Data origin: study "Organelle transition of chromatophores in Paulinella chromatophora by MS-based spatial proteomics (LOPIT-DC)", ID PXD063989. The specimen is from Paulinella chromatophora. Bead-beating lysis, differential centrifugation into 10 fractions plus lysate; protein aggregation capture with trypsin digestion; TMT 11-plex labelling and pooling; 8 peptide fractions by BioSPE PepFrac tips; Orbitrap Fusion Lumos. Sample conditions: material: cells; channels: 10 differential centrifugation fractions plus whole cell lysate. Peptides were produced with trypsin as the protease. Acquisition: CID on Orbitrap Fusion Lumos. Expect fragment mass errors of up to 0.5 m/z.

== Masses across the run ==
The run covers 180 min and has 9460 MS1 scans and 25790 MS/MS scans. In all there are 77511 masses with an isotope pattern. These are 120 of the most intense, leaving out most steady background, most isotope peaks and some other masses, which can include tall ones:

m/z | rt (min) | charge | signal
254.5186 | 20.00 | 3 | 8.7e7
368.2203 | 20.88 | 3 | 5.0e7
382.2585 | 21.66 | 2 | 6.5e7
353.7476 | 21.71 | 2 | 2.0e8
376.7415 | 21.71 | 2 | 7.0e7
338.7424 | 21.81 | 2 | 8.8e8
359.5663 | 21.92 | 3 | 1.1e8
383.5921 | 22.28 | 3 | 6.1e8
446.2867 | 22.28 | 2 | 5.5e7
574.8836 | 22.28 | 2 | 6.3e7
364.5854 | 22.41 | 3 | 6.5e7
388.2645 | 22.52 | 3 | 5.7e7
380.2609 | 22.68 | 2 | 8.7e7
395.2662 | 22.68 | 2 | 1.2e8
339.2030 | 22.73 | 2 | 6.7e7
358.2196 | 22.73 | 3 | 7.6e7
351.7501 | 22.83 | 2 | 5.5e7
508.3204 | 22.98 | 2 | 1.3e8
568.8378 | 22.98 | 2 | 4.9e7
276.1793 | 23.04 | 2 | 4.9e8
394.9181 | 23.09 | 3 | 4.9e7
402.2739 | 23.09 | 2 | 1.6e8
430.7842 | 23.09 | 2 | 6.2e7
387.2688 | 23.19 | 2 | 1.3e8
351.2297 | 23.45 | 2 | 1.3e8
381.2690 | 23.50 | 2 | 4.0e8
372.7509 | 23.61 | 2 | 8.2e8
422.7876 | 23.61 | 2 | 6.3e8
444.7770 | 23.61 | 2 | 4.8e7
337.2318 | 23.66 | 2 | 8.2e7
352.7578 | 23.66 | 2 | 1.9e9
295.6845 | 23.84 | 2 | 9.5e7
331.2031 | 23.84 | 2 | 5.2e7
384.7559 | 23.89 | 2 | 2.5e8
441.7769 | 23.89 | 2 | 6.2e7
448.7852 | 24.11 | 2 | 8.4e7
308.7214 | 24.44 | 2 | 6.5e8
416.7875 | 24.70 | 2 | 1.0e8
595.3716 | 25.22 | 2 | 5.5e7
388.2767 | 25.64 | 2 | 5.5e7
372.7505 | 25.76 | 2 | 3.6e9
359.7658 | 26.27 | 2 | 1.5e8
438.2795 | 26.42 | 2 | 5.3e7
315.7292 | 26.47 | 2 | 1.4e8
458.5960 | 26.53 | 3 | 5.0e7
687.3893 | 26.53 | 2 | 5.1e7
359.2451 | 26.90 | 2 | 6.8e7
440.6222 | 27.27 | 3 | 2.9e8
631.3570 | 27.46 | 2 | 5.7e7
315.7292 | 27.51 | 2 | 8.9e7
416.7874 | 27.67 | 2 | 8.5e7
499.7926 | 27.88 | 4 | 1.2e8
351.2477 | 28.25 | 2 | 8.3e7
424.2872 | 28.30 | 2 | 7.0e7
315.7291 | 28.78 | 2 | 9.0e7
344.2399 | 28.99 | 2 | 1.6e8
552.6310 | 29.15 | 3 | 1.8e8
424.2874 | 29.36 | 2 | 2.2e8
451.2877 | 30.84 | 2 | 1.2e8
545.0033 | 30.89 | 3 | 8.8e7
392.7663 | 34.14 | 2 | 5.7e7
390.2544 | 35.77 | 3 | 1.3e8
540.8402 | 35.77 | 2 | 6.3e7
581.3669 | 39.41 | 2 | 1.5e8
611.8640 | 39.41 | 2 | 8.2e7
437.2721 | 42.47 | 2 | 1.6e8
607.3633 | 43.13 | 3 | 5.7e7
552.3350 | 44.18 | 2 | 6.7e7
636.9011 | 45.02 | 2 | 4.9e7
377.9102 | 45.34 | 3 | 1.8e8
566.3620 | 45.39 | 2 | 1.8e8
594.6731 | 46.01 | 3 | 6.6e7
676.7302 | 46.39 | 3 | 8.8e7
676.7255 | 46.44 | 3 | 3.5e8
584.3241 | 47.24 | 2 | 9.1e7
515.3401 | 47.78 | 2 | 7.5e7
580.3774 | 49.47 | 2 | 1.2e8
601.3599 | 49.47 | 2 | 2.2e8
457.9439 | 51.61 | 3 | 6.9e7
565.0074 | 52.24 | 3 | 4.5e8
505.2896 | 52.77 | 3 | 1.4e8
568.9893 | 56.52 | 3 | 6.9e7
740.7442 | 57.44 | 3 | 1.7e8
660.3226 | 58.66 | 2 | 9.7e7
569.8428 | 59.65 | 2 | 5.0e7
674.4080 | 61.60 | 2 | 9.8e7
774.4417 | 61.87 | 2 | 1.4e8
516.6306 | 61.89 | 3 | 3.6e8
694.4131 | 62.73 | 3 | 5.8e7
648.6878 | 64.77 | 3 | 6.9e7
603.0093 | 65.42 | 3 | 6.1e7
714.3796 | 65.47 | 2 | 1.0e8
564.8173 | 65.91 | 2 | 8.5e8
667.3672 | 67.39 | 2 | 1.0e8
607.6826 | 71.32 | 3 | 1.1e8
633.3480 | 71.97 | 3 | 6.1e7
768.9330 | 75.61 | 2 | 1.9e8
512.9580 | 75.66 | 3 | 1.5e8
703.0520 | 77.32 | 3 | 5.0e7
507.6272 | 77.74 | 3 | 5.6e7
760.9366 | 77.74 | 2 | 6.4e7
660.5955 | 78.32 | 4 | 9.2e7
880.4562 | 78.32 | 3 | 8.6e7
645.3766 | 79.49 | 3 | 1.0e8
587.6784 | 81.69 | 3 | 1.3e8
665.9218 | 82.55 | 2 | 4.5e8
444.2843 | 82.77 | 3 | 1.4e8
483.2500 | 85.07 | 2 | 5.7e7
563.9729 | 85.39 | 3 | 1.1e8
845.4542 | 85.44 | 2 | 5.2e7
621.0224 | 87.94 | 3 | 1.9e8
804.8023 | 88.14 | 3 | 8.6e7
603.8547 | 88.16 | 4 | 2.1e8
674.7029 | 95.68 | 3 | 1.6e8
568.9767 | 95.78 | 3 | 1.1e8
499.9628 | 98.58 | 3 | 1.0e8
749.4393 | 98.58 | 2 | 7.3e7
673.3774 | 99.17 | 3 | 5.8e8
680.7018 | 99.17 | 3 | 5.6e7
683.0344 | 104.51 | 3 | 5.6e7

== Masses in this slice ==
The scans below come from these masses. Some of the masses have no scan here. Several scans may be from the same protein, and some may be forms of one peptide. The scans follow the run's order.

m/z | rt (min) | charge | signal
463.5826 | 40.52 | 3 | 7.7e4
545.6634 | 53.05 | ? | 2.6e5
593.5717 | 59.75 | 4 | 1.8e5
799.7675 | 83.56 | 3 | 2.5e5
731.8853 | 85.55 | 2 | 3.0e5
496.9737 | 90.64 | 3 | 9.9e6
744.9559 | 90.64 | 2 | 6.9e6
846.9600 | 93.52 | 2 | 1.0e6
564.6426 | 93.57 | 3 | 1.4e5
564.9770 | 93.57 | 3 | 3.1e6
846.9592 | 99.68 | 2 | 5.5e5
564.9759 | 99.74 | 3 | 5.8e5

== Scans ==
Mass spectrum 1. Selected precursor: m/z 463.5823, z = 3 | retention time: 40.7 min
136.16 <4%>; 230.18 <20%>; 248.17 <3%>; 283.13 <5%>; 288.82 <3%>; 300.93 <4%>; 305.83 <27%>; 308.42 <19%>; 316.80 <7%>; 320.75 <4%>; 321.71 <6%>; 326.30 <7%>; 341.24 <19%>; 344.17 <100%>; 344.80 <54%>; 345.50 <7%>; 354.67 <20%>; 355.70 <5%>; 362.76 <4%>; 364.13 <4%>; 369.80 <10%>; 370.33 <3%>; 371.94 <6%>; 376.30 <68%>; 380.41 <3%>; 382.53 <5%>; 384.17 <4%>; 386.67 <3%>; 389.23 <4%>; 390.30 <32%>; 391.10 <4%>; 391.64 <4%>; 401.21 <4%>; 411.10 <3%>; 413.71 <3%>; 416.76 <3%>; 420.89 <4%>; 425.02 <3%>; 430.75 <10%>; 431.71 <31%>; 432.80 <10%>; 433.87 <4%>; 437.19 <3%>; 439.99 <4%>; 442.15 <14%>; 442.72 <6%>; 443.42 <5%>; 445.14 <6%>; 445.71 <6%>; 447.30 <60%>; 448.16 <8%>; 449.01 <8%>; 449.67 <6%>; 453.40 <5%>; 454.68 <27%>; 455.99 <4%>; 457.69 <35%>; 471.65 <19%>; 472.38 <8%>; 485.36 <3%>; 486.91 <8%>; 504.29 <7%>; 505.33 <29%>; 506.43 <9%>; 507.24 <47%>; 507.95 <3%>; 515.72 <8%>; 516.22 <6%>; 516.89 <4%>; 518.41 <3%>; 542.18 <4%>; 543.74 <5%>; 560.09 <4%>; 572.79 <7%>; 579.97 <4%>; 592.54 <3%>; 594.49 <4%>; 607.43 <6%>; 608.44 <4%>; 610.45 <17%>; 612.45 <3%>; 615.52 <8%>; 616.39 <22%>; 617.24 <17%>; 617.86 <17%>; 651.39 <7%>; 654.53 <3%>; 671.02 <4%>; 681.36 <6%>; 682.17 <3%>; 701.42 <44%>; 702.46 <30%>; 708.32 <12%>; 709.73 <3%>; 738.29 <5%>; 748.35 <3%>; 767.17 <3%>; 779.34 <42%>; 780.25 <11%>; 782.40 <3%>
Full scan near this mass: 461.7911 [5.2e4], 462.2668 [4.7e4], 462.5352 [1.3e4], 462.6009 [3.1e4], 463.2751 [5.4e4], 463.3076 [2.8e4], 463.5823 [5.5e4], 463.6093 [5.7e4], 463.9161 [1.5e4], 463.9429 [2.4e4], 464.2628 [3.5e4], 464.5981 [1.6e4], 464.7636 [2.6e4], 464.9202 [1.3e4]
Proposed sequence: [TMT6plex]-EM[Oxidation]AMAYAK[TMT6plex] (confidence 98%)
Peak identities:
- y1, 376.30
- y2, 447.30
- y3, 610.45
- y3++, 305.83
- y4, 681.36
- y4++, 341.24
- y6++, 442.15
- b4, 708.32
- b4++, 354.67
- b5, 779.34
- b5++, 390.30
- b6++, 471.65
- b7++, 507.24
- p-H2O+++, 457.69
- imm. Y, 136.16
- y2 isotope, 448.16
- y4 isotope, 682.17
- b5 isotope, 780.25

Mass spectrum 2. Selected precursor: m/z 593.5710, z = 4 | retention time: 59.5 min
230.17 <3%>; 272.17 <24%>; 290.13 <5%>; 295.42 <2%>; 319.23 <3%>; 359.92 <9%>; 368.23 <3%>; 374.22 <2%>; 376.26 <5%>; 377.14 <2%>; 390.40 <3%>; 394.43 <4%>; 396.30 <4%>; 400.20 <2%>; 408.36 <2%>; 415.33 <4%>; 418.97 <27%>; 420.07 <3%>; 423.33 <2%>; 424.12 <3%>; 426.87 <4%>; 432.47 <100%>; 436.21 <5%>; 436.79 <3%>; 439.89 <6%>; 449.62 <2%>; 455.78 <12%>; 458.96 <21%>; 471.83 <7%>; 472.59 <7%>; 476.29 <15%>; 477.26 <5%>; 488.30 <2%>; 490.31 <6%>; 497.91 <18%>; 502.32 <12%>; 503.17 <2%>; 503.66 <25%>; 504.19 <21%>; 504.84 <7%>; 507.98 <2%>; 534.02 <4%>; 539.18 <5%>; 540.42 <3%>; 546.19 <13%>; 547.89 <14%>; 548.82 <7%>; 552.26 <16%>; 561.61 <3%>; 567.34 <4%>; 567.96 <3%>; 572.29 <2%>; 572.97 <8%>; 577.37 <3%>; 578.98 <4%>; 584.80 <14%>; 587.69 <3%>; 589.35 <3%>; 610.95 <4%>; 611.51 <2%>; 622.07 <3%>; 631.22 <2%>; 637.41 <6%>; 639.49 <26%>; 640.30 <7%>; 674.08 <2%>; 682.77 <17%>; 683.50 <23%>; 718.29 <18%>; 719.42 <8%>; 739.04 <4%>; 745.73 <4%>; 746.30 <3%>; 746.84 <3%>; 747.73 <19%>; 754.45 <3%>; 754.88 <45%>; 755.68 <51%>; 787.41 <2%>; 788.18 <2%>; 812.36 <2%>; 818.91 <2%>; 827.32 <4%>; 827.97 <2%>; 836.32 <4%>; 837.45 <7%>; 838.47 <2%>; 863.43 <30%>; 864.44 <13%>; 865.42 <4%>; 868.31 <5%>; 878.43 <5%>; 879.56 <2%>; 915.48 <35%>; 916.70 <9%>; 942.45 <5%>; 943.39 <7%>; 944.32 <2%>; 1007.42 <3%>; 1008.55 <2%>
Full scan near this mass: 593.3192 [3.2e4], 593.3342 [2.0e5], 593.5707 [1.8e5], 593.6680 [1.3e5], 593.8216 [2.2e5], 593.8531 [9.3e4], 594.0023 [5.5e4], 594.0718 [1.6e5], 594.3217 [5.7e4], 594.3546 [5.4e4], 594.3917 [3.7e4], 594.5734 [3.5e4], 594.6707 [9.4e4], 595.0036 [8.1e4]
Proposed sequence: [TMT6plex]-FVIEC[Carbamidomethyl]ESGK[TMT6plex]PEM[Oxidation]NK[TMT6plex] (confidence 99%)
Peak identities:
- y1, 376.26
- y2, 490.31
- y3, 637.41
- y5, 863.43
- y5++, 432.47
- y7++, 639.49
- y8++, 682.77
- y8+++, 455.78
- y9++, 747.73
- y10+++, 552.26
- b2, 476.29
- b4, 718.29
- b4++, 359.92
- b5, 878.43
- b6, 1007.42
- b7++, 547.89
- b9++, 754.88
- b2 isotope, 477.26
- b4 isotope, 719.42
- y5 isotope, 864.44
- b5 isotope, 879.56
- b6 isotope, 1008.55

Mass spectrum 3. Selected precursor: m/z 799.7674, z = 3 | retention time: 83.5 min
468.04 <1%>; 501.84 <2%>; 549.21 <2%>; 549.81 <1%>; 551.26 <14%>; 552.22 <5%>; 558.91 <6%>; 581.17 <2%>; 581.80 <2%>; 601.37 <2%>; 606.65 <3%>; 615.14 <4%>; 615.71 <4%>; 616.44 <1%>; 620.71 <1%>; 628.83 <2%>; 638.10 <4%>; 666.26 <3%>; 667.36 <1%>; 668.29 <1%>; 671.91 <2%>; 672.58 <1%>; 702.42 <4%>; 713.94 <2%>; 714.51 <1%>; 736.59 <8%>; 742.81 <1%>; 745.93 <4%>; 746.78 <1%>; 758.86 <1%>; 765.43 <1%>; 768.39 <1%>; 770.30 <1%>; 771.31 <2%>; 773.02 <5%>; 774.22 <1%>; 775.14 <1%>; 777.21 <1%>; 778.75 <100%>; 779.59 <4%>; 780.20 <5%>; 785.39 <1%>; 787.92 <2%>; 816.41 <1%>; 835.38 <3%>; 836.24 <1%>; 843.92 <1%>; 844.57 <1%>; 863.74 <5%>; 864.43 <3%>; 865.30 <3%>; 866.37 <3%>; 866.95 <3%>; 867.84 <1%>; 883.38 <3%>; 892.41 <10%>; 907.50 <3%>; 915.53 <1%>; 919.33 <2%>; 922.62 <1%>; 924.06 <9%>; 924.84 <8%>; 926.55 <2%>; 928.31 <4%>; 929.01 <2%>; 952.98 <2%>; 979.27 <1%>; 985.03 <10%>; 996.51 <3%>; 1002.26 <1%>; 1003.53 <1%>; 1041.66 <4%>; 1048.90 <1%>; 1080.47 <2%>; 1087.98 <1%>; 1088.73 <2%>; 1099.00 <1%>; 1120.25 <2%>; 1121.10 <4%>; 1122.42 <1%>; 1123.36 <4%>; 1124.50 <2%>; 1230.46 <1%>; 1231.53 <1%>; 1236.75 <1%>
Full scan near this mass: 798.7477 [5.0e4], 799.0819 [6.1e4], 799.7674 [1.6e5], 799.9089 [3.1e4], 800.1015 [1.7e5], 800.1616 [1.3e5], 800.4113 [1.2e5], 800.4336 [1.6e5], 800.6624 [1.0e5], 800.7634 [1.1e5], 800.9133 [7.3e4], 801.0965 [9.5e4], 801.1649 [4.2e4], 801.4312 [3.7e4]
Proposed sequence: [TMT6plex]-AEM[Oxidation]K[TMT6plex]NILSEIQN[Deamidated]GTFAR (confidence 98%)
Peak identities:
- y5, 551.26
- y6, 666.26
- y8, 907.50
- b9++, 745.93
- b12++, 924.06
- a3, 549.21
- y5 isotope, 552.22
- y6 isotope, 667.36

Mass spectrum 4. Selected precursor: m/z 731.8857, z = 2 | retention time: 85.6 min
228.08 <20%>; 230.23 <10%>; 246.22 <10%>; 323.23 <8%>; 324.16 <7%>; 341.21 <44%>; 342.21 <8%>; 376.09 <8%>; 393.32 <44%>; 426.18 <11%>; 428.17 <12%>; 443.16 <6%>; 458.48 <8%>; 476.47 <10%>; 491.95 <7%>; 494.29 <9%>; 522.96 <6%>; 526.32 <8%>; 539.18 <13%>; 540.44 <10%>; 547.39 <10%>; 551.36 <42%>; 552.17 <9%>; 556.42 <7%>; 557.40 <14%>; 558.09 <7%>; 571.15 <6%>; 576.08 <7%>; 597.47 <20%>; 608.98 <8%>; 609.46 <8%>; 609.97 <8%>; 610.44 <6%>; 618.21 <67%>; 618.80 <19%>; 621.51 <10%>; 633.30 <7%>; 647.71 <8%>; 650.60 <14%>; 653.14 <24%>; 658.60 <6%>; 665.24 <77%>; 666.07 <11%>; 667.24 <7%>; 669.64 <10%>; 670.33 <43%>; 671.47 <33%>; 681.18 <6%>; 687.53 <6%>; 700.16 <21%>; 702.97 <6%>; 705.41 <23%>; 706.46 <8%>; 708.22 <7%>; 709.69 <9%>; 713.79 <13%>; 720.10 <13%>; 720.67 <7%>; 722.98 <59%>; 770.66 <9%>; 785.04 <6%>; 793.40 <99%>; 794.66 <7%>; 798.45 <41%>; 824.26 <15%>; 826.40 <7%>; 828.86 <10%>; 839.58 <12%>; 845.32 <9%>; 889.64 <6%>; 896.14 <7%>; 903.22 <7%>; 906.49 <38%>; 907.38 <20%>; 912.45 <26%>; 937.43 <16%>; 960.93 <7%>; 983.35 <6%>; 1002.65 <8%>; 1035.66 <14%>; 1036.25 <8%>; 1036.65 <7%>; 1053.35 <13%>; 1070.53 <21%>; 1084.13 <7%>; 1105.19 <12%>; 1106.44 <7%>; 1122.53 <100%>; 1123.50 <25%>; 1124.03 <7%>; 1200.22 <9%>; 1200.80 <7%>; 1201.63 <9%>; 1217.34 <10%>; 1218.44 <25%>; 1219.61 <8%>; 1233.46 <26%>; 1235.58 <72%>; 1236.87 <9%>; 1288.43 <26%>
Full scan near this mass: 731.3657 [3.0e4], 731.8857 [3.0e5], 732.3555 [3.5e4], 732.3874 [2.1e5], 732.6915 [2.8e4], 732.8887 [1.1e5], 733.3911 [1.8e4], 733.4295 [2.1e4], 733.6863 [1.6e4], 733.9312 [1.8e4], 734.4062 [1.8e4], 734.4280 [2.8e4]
Proposed sequence: NILSEIQNGTFAR (confidence 99%)
Peak identities:
- y2, 246.22
- y3, 393.32
- y4, 494.29
- y5, 551.36
- y6, 665.24
- y7, 793.40
- y8, 906.49
- y10, 1122.53
- y11, 1235.58
- y11++, 618.21
- b2, 228.08
- b3, 341.21
- b4, 428.17
- b5, 557.40
- b6, 670.33
- b7, 798.45
- b8, 912.45
- b10, 1070.53
- y3-NH3, 376.09
- b3-H2O, 323.23
- b5-H2O, 539.18
- p-H2O++, 722.98
- y5 isotope, 552.17
- y6 isotope, 666.07
- y8 isotope, 907.38
- y10 isotope, 1123.50

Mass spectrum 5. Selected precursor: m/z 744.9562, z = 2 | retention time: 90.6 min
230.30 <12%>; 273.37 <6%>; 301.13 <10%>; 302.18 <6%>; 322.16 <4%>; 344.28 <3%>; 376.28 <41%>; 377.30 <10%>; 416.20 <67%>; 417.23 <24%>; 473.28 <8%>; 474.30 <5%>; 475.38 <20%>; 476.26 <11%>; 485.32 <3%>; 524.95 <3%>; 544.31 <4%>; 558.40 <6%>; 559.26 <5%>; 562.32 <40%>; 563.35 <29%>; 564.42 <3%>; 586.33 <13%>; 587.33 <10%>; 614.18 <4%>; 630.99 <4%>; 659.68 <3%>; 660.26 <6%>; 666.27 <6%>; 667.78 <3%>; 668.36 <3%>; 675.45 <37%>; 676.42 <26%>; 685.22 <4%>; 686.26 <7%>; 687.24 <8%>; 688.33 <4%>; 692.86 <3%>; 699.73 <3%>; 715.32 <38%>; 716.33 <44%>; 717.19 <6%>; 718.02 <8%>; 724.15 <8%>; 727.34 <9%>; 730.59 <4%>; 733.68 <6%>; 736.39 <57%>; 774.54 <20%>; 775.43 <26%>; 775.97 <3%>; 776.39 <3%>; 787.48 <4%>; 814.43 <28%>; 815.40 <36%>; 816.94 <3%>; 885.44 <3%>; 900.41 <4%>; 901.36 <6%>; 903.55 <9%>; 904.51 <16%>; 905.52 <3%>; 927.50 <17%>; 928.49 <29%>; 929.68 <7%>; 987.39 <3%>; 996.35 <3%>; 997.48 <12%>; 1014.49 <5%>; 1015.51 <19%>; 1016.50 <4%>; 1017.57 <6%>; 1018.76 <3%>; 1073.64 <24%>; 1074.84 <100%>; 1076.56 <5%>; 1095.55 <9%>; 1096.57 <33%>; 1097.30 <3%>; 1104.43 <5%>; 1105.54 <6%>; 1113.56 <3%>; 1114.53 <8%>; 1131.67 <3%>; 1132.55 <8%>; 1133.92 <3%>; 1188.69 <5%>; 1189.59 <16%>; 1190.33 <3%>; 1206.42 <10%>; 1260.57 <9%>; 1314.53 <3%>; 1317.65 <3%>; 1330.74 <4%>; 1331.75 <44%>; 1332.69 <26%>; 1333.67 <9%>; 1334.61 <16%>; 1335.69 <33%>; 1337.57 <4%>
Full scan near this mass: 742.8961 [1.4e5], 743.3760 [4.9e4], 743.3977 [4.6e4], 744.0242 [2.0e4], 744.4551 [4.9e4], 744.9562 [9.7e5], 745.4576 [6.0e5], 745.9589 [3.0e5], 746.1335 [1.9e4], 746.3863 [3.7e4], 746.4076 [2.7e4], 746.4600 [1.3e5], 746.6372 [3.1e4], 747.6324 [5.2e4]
Proposed sequence: [TMT6plex]-ADGLEVLSVK[TMT6plex] (confidence 99%)
Peak identities:
- y1, 376.28
- y2, 475.38
- y3, 562.32
- y4, 675.45
- y5, 774.54
- y6, 903.55
- y8, 1073.64
- y9, 1188.69
- b1, 301.13
- b2, 416.20
- b3, 473.28
- b4, 586.33
- b5, 715.32
- b6, 814.43
- b7, 927.50
- b8, 1014.49
- b9, 1113.56
- y3-H2O, 544.31
- y6-H2O, 885.44
- b9-H2O, 1095.55
- a4, 558.40
- p-H2O++, 736.39
- y1 isotope, 377.30
- b2 isotope, 417.23

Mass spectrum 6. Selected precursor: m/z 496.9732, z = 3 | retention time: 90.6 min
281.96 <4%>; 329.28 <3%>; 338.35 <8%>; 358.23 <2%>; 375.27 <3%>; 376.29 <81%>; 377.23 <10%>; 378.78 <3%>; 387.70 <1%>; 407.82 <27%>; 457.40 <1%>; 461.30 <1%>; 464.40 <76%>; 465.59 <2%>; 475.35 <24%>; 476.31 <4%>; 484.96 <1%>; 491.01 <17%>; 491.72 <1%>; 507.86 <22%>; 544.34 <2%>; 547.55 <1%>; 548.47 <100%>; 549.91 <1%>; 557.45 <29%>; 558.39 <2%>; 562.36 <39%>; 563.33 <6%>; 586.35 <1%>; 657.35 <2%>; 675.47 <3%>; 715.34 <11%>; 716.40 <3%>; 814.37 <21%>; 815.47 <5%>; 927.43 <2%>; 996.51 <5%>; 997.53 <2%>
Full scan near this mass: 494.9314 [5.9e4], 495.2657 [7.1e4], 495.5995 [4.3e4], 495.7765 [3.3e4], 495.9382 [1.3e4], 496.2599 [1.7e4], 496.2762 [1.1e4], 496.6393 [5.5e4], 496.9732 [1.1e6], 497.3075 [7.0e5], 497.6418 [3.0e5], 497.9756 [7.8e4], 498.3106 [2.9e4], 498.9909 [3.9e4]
Same neutral mass as scan 5, at another charge and at about the same time. Recurring here: scan 5's b4, b5, b6, y1, y2, y3 and y4.
Proposed sequence: [TMT6plex]-ADGLEVLSVK[TMT6plex] (confidence 99%)
Peak identities:
- y1, 376.29
- y2, 475.35
- y3, 562.36
- y3++, 281.96
- y4, 675.47
- y4++, 338.35
- b4, 586.35
- b5, 715.34
- b6, 814.37
- b6++, 407.82
- b7++, 464.40
- b8++, 507.86
- b9++, 557.45
- y5-H2O++, 378.78
- b8-H2O, 996.51
- b9-H2O++, 548.47
- p-H2O+++, 491.01
- y1 isotope, 377.23
- y2 isotope, 476.31
- y3 isotope, 563.33
- b5 isotope, 716.40
- b6 isotope, 815.47
- b8-H2O isotope, 997.53

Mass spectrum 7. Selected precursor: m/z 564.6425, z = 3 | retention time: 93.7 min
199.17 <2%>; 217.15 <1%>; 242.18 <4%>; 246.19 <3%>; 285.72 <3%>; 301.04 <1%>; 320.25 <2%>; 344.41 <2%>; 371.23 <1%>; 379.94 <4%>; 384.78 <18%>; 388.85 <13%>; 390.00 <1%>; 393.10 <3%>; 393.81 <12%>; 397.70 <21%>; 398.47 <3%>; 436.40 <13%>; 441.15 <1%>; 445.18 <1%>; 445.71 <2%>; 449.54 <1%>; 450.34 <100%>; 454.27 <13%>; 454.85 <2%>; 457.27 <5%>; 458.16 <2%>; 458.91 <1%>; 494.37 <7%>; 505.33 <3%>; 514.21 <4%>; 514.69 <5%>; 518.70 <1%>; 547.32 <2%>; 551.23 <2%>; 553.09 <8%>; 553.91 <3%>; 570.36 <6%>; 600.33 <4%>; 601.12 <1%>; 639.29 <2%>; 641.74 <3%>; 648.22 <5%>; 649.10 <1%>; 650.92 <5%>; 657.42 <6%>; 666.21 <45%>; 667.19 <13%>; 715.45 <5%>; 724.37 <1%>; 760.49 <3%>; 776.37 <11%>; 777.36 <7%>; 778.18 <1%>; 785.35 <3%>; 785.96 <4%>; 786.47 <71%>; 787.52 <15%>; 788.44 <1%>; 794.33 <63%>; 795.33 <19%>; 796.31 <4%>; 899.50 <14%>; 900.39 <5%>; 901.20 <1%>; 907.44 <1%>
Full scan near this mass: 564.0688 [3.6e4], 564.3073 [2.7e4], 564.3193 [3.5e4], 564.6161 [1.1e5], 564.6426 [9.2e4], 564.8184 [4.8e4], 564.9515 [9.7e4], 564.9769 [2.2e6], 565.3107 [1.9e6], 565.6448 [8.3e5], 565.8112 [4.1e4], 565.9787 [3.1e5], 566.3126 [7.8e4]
Relative to scan 4, this peptide measures about 229.15 Da heavier. Recurring here: scan 4's y2, y4 and y5. Shifted by that mass: scan 4's b2 to 457.27, b3 to 570.36, b4 to 657.42, b5 to 786.47, b6 to 899.50.
Proposed sequence: [TMT6plex]-NILSEIQNGTFAR (confidence 90%)
Peak identities:
- y2, 246.19
- y4, 494.37
- y5, 551.23
- y7++, 397.70
- b2, 457.27
- b3, 570.36
- b4, 657.42
- b5, 786.47
- b5++, 393.81
- b6, 899.50
- b6++, 450.34
- y7-NH3, 776.37
- b7-H2O++, 505.33
- y7-NH3 isotope, 777.36
- b5 isotope, 787.52
- b6 isotope, 900.39

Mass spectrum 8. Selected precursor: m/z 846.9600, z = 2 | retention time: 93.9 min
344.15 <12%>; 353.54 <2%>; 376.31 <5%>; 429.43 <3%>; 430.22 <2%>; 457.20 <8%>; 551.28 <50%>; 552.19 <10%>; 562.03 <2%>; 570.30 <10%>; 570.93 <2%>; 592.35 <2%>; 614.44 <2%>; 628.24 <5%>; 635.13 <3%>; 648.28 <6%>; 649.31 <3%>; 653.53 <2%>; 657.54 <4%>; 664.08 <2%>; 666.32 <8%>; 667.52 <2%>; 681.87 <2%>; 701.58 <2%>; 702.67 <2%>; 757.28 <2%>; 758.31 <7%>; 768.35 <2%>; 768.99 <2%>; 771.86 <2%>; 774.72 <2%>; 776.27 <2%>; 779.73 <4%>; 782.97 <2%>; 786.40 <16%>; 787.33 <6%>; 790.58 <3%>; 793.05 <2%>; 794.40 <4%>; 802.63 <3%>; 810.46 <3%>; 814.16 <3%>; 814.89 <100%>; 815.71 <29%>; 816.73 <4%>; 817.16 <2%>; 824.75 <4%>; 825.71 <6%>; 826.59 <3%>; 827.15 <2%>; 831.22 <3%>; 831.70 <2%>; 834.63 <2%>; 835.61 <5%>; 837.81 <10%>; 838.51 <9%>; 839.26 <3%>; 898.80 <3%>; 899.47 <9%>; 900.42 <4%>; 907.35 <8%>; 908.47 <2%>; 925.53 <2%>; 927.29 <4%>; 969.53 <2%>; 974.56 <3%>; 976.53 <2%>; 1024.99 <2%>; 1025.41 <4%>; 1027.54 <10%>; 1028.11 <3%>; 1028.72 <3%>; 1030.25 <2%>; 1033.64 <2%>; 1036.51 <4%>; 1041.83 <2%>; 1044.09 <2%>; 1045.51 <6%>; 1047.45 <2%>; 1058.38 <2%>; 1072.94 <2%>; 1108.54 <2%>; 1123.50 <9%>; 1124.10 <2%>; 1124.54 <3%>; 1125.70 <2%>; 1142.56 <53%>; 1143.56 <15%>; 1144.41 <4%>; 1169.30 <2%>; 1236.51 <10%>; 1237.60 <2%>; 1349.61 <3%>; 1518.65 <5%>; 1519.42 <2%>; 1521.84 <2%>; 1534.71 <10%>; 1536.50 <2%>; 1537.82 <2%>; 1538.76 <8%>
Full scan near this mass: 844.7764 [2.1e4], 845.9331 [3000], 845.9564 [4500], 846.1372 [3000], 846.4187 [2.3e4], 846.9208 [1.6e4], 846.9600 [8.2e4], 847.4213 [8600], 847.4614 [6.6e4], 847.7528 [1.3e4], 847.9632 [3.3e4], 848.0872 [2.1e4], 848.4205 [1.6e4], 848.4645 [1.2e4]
Compared with scan 7, the neutral mass is about 1.00 Da heavier. The peaks in common include scan 7's b2, b3, b5, b6 and y5.
Proposed sequence: [TMT6plex]-NILSEIQN[Deamidated]GTFAR (confidence 99%)
Peak identities:
- y5, 551.28
- y6, 666.32
- y7, 794.40
- y8, 907.35
- y9, 1036.51
- y10, 1123.50
- y11, 1236.51
- y12, 1349.61
- b1, 344.15
- b2, 457.20
- b3, 570.30
- b5, 786.40
- b6, 899.47
- b7, 1027.54
- b8, 1142.56
- b12, 1518.65
- y6-H2O, 648.28
- a5, 758.31
- p-H2O++, 837.81
- y5 isotope, 552.19
- y6 isotope, 667.52
- b5 isotope, 787.33
- b6 isotope, 900.42
- y8 isotope, 908.47
- b8 isotope, 1143.56
- y11 isotope, 1237.60

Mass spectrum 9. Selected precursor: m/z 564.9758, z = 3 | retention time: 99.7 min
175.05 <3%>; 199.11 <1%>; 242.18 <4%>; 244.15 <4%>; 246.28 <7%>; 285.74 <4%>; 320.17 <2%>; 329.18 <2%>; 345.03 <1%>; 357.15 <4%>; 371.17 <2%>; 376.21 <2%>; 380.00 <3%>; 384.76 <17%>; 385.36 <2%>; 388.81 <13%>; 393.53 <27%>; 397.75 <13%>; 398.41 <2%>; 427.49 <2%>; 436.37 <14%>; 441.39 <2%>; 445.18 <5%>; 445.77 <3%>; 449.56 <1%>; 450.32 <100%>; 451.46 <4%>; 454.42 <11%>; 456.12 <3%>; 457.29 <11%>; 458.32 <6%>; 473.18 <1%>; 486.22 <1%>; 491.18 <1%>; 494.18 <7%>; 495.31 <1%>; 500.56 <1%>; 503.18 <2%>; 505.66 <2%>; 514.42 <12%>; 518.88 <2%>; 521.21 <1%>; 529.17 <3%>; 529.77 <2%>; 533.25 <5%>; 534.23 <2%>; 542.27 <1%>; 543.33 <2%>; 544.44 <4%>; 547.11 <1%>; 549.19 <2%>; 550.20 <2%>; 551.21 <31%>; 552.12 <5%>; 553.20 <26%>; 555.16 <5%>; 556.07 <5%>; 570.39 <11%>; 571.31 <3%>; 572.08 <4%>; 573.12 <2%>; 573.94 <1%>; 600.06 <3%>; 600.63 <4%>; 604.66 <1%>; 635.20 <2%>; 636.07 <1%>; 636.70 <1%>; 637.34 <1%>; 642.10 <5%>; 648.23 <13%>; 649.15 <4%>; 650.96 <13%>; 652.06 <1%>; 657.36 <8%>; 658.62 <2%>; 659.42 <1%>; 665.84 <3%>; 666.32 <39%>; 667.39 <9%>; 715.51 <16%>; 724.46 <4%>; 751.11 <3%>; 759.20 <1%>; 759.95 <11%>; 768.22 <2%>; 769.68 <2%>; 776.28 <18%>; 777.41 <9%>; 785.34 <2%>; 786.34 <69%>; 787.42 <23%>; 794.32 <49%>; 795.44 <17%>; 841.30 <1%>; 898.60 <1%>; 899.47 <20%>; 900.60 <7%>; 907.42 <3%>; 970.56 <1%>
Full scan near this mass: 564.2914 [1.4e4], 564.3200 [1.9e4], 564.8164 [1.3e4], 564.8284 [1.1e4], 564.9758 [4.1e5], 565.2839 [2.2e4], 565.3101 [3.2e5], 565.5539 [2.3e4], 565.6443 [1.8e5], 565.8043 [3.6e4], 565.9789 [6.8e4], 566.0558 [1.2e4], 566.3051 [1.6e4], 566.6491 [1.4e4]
Same neutral mass as scan 8, in a different charge state, but 6 min later. The peaks in common include scan 8's b2, b3, b5, b6, y5, y6, y7 and y8.
Proposed sequence: [TMT6plex]-NILSEIQN[Deamidated]GTFAR (confidence 98%)
Peak identities:
- y1, 175.05
- y4, 494.18
- y5, 551.21
- y6, 666.32
- y7, 794.32
- y7++, 397.75
- y8, 907.42
- y8++, 454.42
- y9++, 518.88
- b2, 457.29
- b3, 570.39
- b4, 657.36
- b5, 786.34
- b6, 899.47
- b6++, 450.32
- b7++, 514.42
- b10++, 650.96
- b11++, 724.46
- b12++, 759.95
- y3-NH3, 376.21
- y5-H2O, 533.25
- y7-H2O++, 388.81
- b11-H2O++, 715.51
- y10-H2O++ or b3-NH3, 553.20
- y4 isotope, 495.31
- y5-H2O isotope, 534.23
- y5 isotope, 552.12
- b3 isotope, 571.31
- y6 isotope, 667.39
- b5 isotope, 787.42
- y7 isotope, 795.44
- b6 isotope, 900.60

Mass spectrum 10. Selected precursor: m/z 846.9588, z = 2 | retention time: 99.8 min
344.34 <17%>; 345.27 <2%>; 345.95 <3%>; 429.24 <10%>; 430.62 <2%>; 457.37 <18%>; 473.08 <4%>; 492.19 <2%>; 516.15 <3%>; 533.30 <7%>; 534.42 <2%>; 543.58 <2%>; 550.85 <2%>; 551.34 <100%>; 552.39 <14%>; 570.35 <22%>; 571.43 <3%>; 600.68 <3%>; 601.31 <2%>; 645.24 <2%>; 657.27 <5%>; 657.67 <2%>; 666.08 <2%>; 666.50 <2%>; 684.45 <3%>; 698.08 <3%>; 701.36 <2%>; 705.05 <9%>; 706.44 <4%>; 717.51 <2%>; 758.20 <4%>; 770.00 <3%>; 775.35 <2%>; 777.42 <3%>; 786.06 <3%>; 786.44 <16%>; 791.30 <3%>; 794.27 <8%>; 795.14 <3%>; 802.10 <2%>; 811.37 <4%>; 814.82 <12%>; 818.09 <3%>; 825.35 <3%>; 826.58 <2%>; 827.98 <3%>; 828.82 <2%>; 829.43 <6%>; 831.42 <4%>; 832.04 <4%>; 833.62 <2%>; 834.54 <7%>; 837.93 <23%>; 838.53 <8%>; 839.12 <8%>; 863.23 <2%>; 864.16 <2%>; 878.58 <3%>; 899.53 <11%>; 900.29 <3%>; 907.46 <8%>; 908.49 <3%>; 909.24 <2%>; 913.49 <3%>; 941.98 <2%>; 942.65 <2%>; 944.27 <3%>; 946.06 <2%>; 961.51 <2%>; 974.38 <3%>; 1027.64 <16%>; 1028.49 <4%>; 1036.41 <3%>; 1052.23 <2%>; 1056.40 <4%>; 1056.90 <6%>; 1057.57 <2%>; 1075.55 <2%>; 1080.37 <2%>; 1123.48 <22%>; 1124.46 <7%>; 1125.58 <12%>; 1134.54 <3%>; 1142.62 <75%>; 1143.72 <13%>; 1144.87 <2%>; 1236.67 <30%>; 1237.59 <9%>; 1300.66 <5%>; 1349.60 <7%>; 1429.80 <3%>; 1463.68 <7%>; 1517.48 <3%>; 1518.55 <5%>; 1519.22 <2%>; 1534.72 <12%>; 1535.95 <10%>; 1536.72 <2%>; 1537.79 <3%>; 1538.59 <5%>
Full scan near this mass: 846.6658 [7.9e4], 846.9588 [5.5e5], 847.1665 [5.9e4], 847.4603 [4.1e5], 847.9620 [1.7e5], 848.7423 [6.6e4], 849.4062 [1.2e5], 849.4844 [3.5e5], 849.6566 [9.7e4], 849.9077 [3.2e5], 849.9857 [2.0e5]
The same precursor as scan 8, but 6 min later. The peaks in common include that scan's b8, y5, y7, y8, y9, y10, y11 and y12.
Proposed sequence: [TMT6plex]-NILSEIQN[Deamidated]GTFAR (confidence 99%)
Peak identities:
- y5, 551.34
- y7, 794.27
- y8, 907.46
- y9, 1036.41
- y10, 1123.48
- y11, 1236.67
- y12, 1349.60
- b1, 344.34
- b2, 457.37
- b3, 570.35
- b5, 786.44
- b6, 899.53
- b7, 1027.64
- b8, 1142.62
- b10, 1300.66
- y5-H2O, 533.30
- y7-NH3, 777.42
- b8-NH3, 1125.58
- b11-H2O, 1429.80
- a2, 429.24
- p-H2O++, 837.93
- y5-H2O isotope, 534.42
- b3 isotope, 571.43
- y7 isotope, 795.14
- y8 isotope, 908.49
- b7 isotope, 1028.49
- y10 isotope, 1124.46
- b8 isotope, 1143.72
- y11 isotope, 1237.59

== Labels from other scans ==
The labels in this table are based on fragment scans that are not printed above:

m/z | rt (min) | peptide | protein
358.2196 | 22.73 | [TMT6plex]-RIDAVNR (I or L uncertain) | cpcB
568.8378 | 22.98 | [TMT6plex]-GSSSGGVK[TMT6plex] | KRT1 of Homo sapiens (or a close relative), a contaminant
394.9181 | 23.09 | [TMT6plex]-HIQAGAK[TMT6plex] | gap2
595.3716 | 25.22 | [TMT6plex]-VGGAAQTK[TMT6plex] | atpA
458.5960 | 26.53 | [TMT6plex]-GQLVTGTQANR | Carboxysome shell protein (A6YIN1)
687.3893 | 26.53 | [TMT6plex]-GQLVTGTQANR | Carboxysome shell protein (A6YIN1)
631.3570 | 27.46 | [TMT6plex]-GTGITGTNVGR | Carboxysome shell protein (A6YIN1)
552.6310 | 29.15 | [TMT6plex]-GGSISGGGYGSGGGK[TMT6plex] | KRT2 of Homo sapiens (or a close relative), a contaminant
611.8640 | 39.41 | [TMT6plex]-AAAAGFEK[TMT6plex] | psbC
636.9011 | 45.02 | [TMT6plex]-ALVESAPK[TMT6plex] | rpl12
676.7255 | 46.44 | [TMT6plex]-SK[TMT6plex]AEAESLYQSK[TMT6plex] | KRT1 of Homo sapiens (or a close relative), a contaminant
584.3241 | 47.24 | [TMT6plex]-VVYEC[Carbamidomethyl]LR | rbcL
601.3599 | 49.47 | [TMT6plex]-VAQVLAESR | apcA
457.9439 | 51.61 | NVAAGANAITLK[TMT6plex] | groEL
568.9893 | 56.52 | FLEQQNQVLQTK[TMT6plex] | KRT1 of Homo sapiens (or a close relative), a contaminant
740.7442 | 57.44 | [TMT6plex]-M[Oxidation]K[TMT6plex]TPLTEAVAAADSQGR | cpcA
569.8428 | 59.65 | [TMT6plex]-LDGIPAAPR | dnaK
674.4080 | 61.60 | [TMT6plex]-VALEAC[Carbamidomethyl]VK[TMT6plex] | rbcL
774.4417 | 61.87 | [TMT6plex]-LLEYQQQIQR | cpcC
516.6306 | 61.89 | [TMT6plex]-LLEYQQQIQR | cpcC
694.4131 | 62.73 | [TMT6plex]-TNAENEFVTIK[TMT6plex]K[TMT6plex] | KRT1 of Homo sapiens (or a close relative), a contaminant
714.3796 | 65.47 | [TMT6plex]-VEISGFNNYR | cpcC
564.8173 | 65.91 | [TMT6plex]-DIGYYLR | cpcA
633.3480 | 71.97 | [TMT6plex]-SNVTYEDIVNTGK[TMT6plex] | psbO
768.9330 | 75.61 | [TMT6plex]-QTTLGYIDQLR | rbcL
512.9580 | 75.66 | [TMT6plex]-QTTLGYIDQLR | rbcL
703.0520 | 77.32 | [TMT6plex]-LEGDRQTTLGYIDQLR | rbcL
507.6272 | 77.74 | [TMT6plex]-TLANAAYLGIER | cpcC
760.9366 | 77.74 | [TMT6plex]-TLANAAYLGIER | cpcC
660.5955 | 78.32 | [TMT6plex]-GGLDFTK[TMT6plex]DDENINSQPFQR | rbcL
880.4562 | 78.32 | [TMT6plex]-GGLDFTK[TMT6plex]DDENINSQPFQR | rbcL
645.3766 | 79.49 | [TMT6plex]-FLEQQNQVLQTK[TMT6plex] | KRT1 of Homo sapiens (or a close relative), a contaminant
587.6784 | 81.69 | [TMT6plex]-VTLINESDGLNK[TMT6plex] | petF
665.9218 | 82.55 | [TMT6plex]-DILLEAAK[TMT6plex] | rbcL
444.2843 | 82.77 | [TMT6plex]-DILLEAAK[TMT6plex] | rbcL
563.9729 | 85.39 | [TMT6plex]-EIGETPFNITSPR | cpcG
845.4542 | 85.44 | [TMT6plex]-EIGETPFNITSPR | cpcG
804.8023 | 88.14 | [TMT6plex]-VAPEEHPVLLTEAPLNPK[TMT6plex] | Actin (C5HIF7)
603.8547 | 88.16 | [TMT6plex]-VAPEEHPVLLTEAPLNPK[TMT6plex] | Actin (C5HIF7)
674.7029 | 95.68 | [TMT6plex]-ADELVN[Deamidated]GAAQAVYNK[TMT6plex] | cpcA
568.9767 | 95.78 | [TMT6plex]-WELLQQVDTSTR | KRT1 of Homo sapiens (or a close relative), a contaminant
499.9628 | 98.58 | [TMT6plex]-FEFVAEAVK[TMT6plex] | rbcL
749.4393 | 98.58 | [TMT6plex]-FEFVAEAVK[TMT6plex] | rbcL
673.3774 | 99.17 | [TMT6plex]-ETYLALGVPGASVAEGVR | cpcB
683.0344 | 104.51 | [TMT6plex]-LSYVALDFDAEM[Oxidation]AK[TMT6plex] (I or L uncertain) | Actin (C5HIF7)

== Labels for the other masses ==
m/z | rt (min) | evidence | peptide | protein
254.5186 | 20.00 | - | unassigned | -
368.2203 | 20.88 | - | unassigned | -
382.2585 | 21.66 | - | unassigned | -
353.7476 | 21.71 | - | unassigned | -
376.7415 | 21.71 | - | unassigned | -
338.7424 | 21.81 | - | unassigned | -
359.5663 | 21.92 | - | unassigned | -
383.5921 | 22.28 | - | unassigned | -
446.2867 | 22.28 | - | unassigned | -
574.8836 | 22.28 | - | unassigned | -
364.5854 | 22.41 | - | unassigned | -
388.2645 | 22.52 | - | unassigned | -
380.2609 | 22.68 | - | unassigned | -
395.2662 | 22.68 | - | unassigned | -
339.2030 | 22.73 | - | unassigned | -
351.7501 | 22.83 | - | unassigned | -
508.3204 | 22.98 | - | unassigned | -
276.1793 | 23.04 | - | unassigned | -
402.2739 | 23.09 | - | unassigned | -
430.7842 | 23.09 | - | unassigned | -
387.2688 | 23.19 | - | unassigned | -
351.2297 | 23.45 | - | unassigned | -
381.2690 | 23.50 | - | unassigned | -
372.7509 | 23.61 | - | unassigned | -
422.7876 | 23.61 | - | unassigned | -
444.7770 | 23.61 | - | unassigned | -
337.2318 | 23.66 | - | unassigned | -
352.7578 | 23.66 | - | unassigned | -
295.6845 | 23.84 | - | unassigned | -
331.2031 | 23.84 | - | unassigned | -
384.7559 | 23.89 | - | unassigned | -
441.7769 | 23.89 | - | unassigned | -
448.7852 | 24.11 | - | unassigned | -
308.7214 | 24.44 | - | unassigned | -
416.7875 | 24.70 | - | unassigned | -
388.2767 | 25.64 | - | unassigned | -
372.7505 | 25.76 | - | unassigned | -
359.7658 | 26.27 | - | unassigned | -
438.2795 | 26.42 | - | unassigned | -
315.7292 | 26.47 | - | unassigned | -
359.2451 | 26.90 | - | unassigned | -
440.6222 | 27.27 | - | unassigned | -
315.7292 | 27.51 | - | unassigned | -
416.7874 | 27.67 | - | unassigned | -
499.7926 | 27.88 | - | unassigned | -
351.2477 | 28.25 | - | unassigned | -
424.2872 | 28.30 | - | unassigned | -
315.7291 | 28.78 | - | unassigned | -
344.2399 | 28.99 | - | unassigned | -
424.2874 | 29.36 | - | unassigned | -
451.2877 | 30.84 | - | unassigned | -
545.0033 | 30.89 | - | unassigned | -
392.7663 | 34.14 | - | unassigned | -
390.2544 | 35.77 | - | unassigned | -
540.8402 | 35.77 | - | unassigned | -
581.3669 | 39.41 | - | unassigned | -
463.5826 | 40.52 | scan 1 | [TMT6plex]-EM[Oxidation]AMAYAK[TMT6plex] | ilvC
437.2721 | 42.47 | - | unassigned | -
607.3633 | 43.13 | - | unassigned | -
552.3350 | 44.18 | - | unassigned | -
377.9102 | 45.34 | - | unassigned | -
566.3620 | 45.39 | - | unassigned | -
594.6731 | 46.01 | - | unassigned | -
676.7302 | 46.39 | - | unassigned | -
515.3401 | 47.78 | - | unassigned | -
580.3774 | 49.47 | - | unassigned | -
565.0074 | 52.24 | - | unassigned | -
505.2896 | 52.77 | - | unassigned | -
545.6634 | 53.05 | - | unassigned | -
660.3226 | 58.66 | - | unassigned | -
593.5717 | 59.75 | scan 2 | [TMT6plex]-FVIEC[Carbamidomethyl]ESGK[TMT6plex]PEM[Oxidation]NK[TMT6plex] | ilvC
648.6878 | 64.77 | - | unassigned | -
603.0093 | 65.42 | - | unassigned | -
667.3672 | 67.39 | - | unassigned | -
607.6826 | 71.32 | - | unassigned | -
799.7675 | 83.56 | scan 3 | [TMT6plex]-AEM[Oxidation]K[TMT6plex]NILSEIQN[Deamidated]GTFAR | ilvC
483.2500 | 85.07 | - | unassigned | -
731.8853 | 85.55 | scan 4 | NILSEIQNGTFAR | ilvC
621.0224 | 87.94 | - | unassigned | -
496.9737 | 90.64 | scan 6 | [TMT6plex]-ADGLEVLSVK[TMT6plex] | ilvC
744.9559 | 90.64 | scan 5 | [TMT6plex]-ADGLEVLSVK[TMT6plex] | ilvC
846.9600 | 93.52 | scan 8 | [TMT6plex]-NILSEIQN[Deamidated]GTFAR | ilvC
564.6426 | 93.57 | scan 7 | [TMT6plex]-NILSEIQNGTFAR | ilvC
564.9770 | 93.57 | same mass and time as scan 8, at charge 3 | [TMT6plex]-NILSEIQN[Deamidated]GTFAR | ilvC
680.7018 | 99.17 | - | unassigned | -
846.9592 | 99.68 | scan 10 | [TMT6plex]-NILSEIQN[Deamidated]GTFAR | ilvC
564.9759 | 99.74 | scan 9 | [TMT6plex]-NILSEIQN[Deamidated]GTFAR | ilvC

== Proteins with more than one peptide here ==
- Scans 1, 2, 3, 4, 5, 6, 7, 8, 9 and 10: 5 peptides of Acetohydroxy-acid reductoisomerase (ilvC, B1X3L2, Paulinella chromatophora). These scans cover residues 59-68, 163-170, 273-289 and 291-304 of its 332 residues.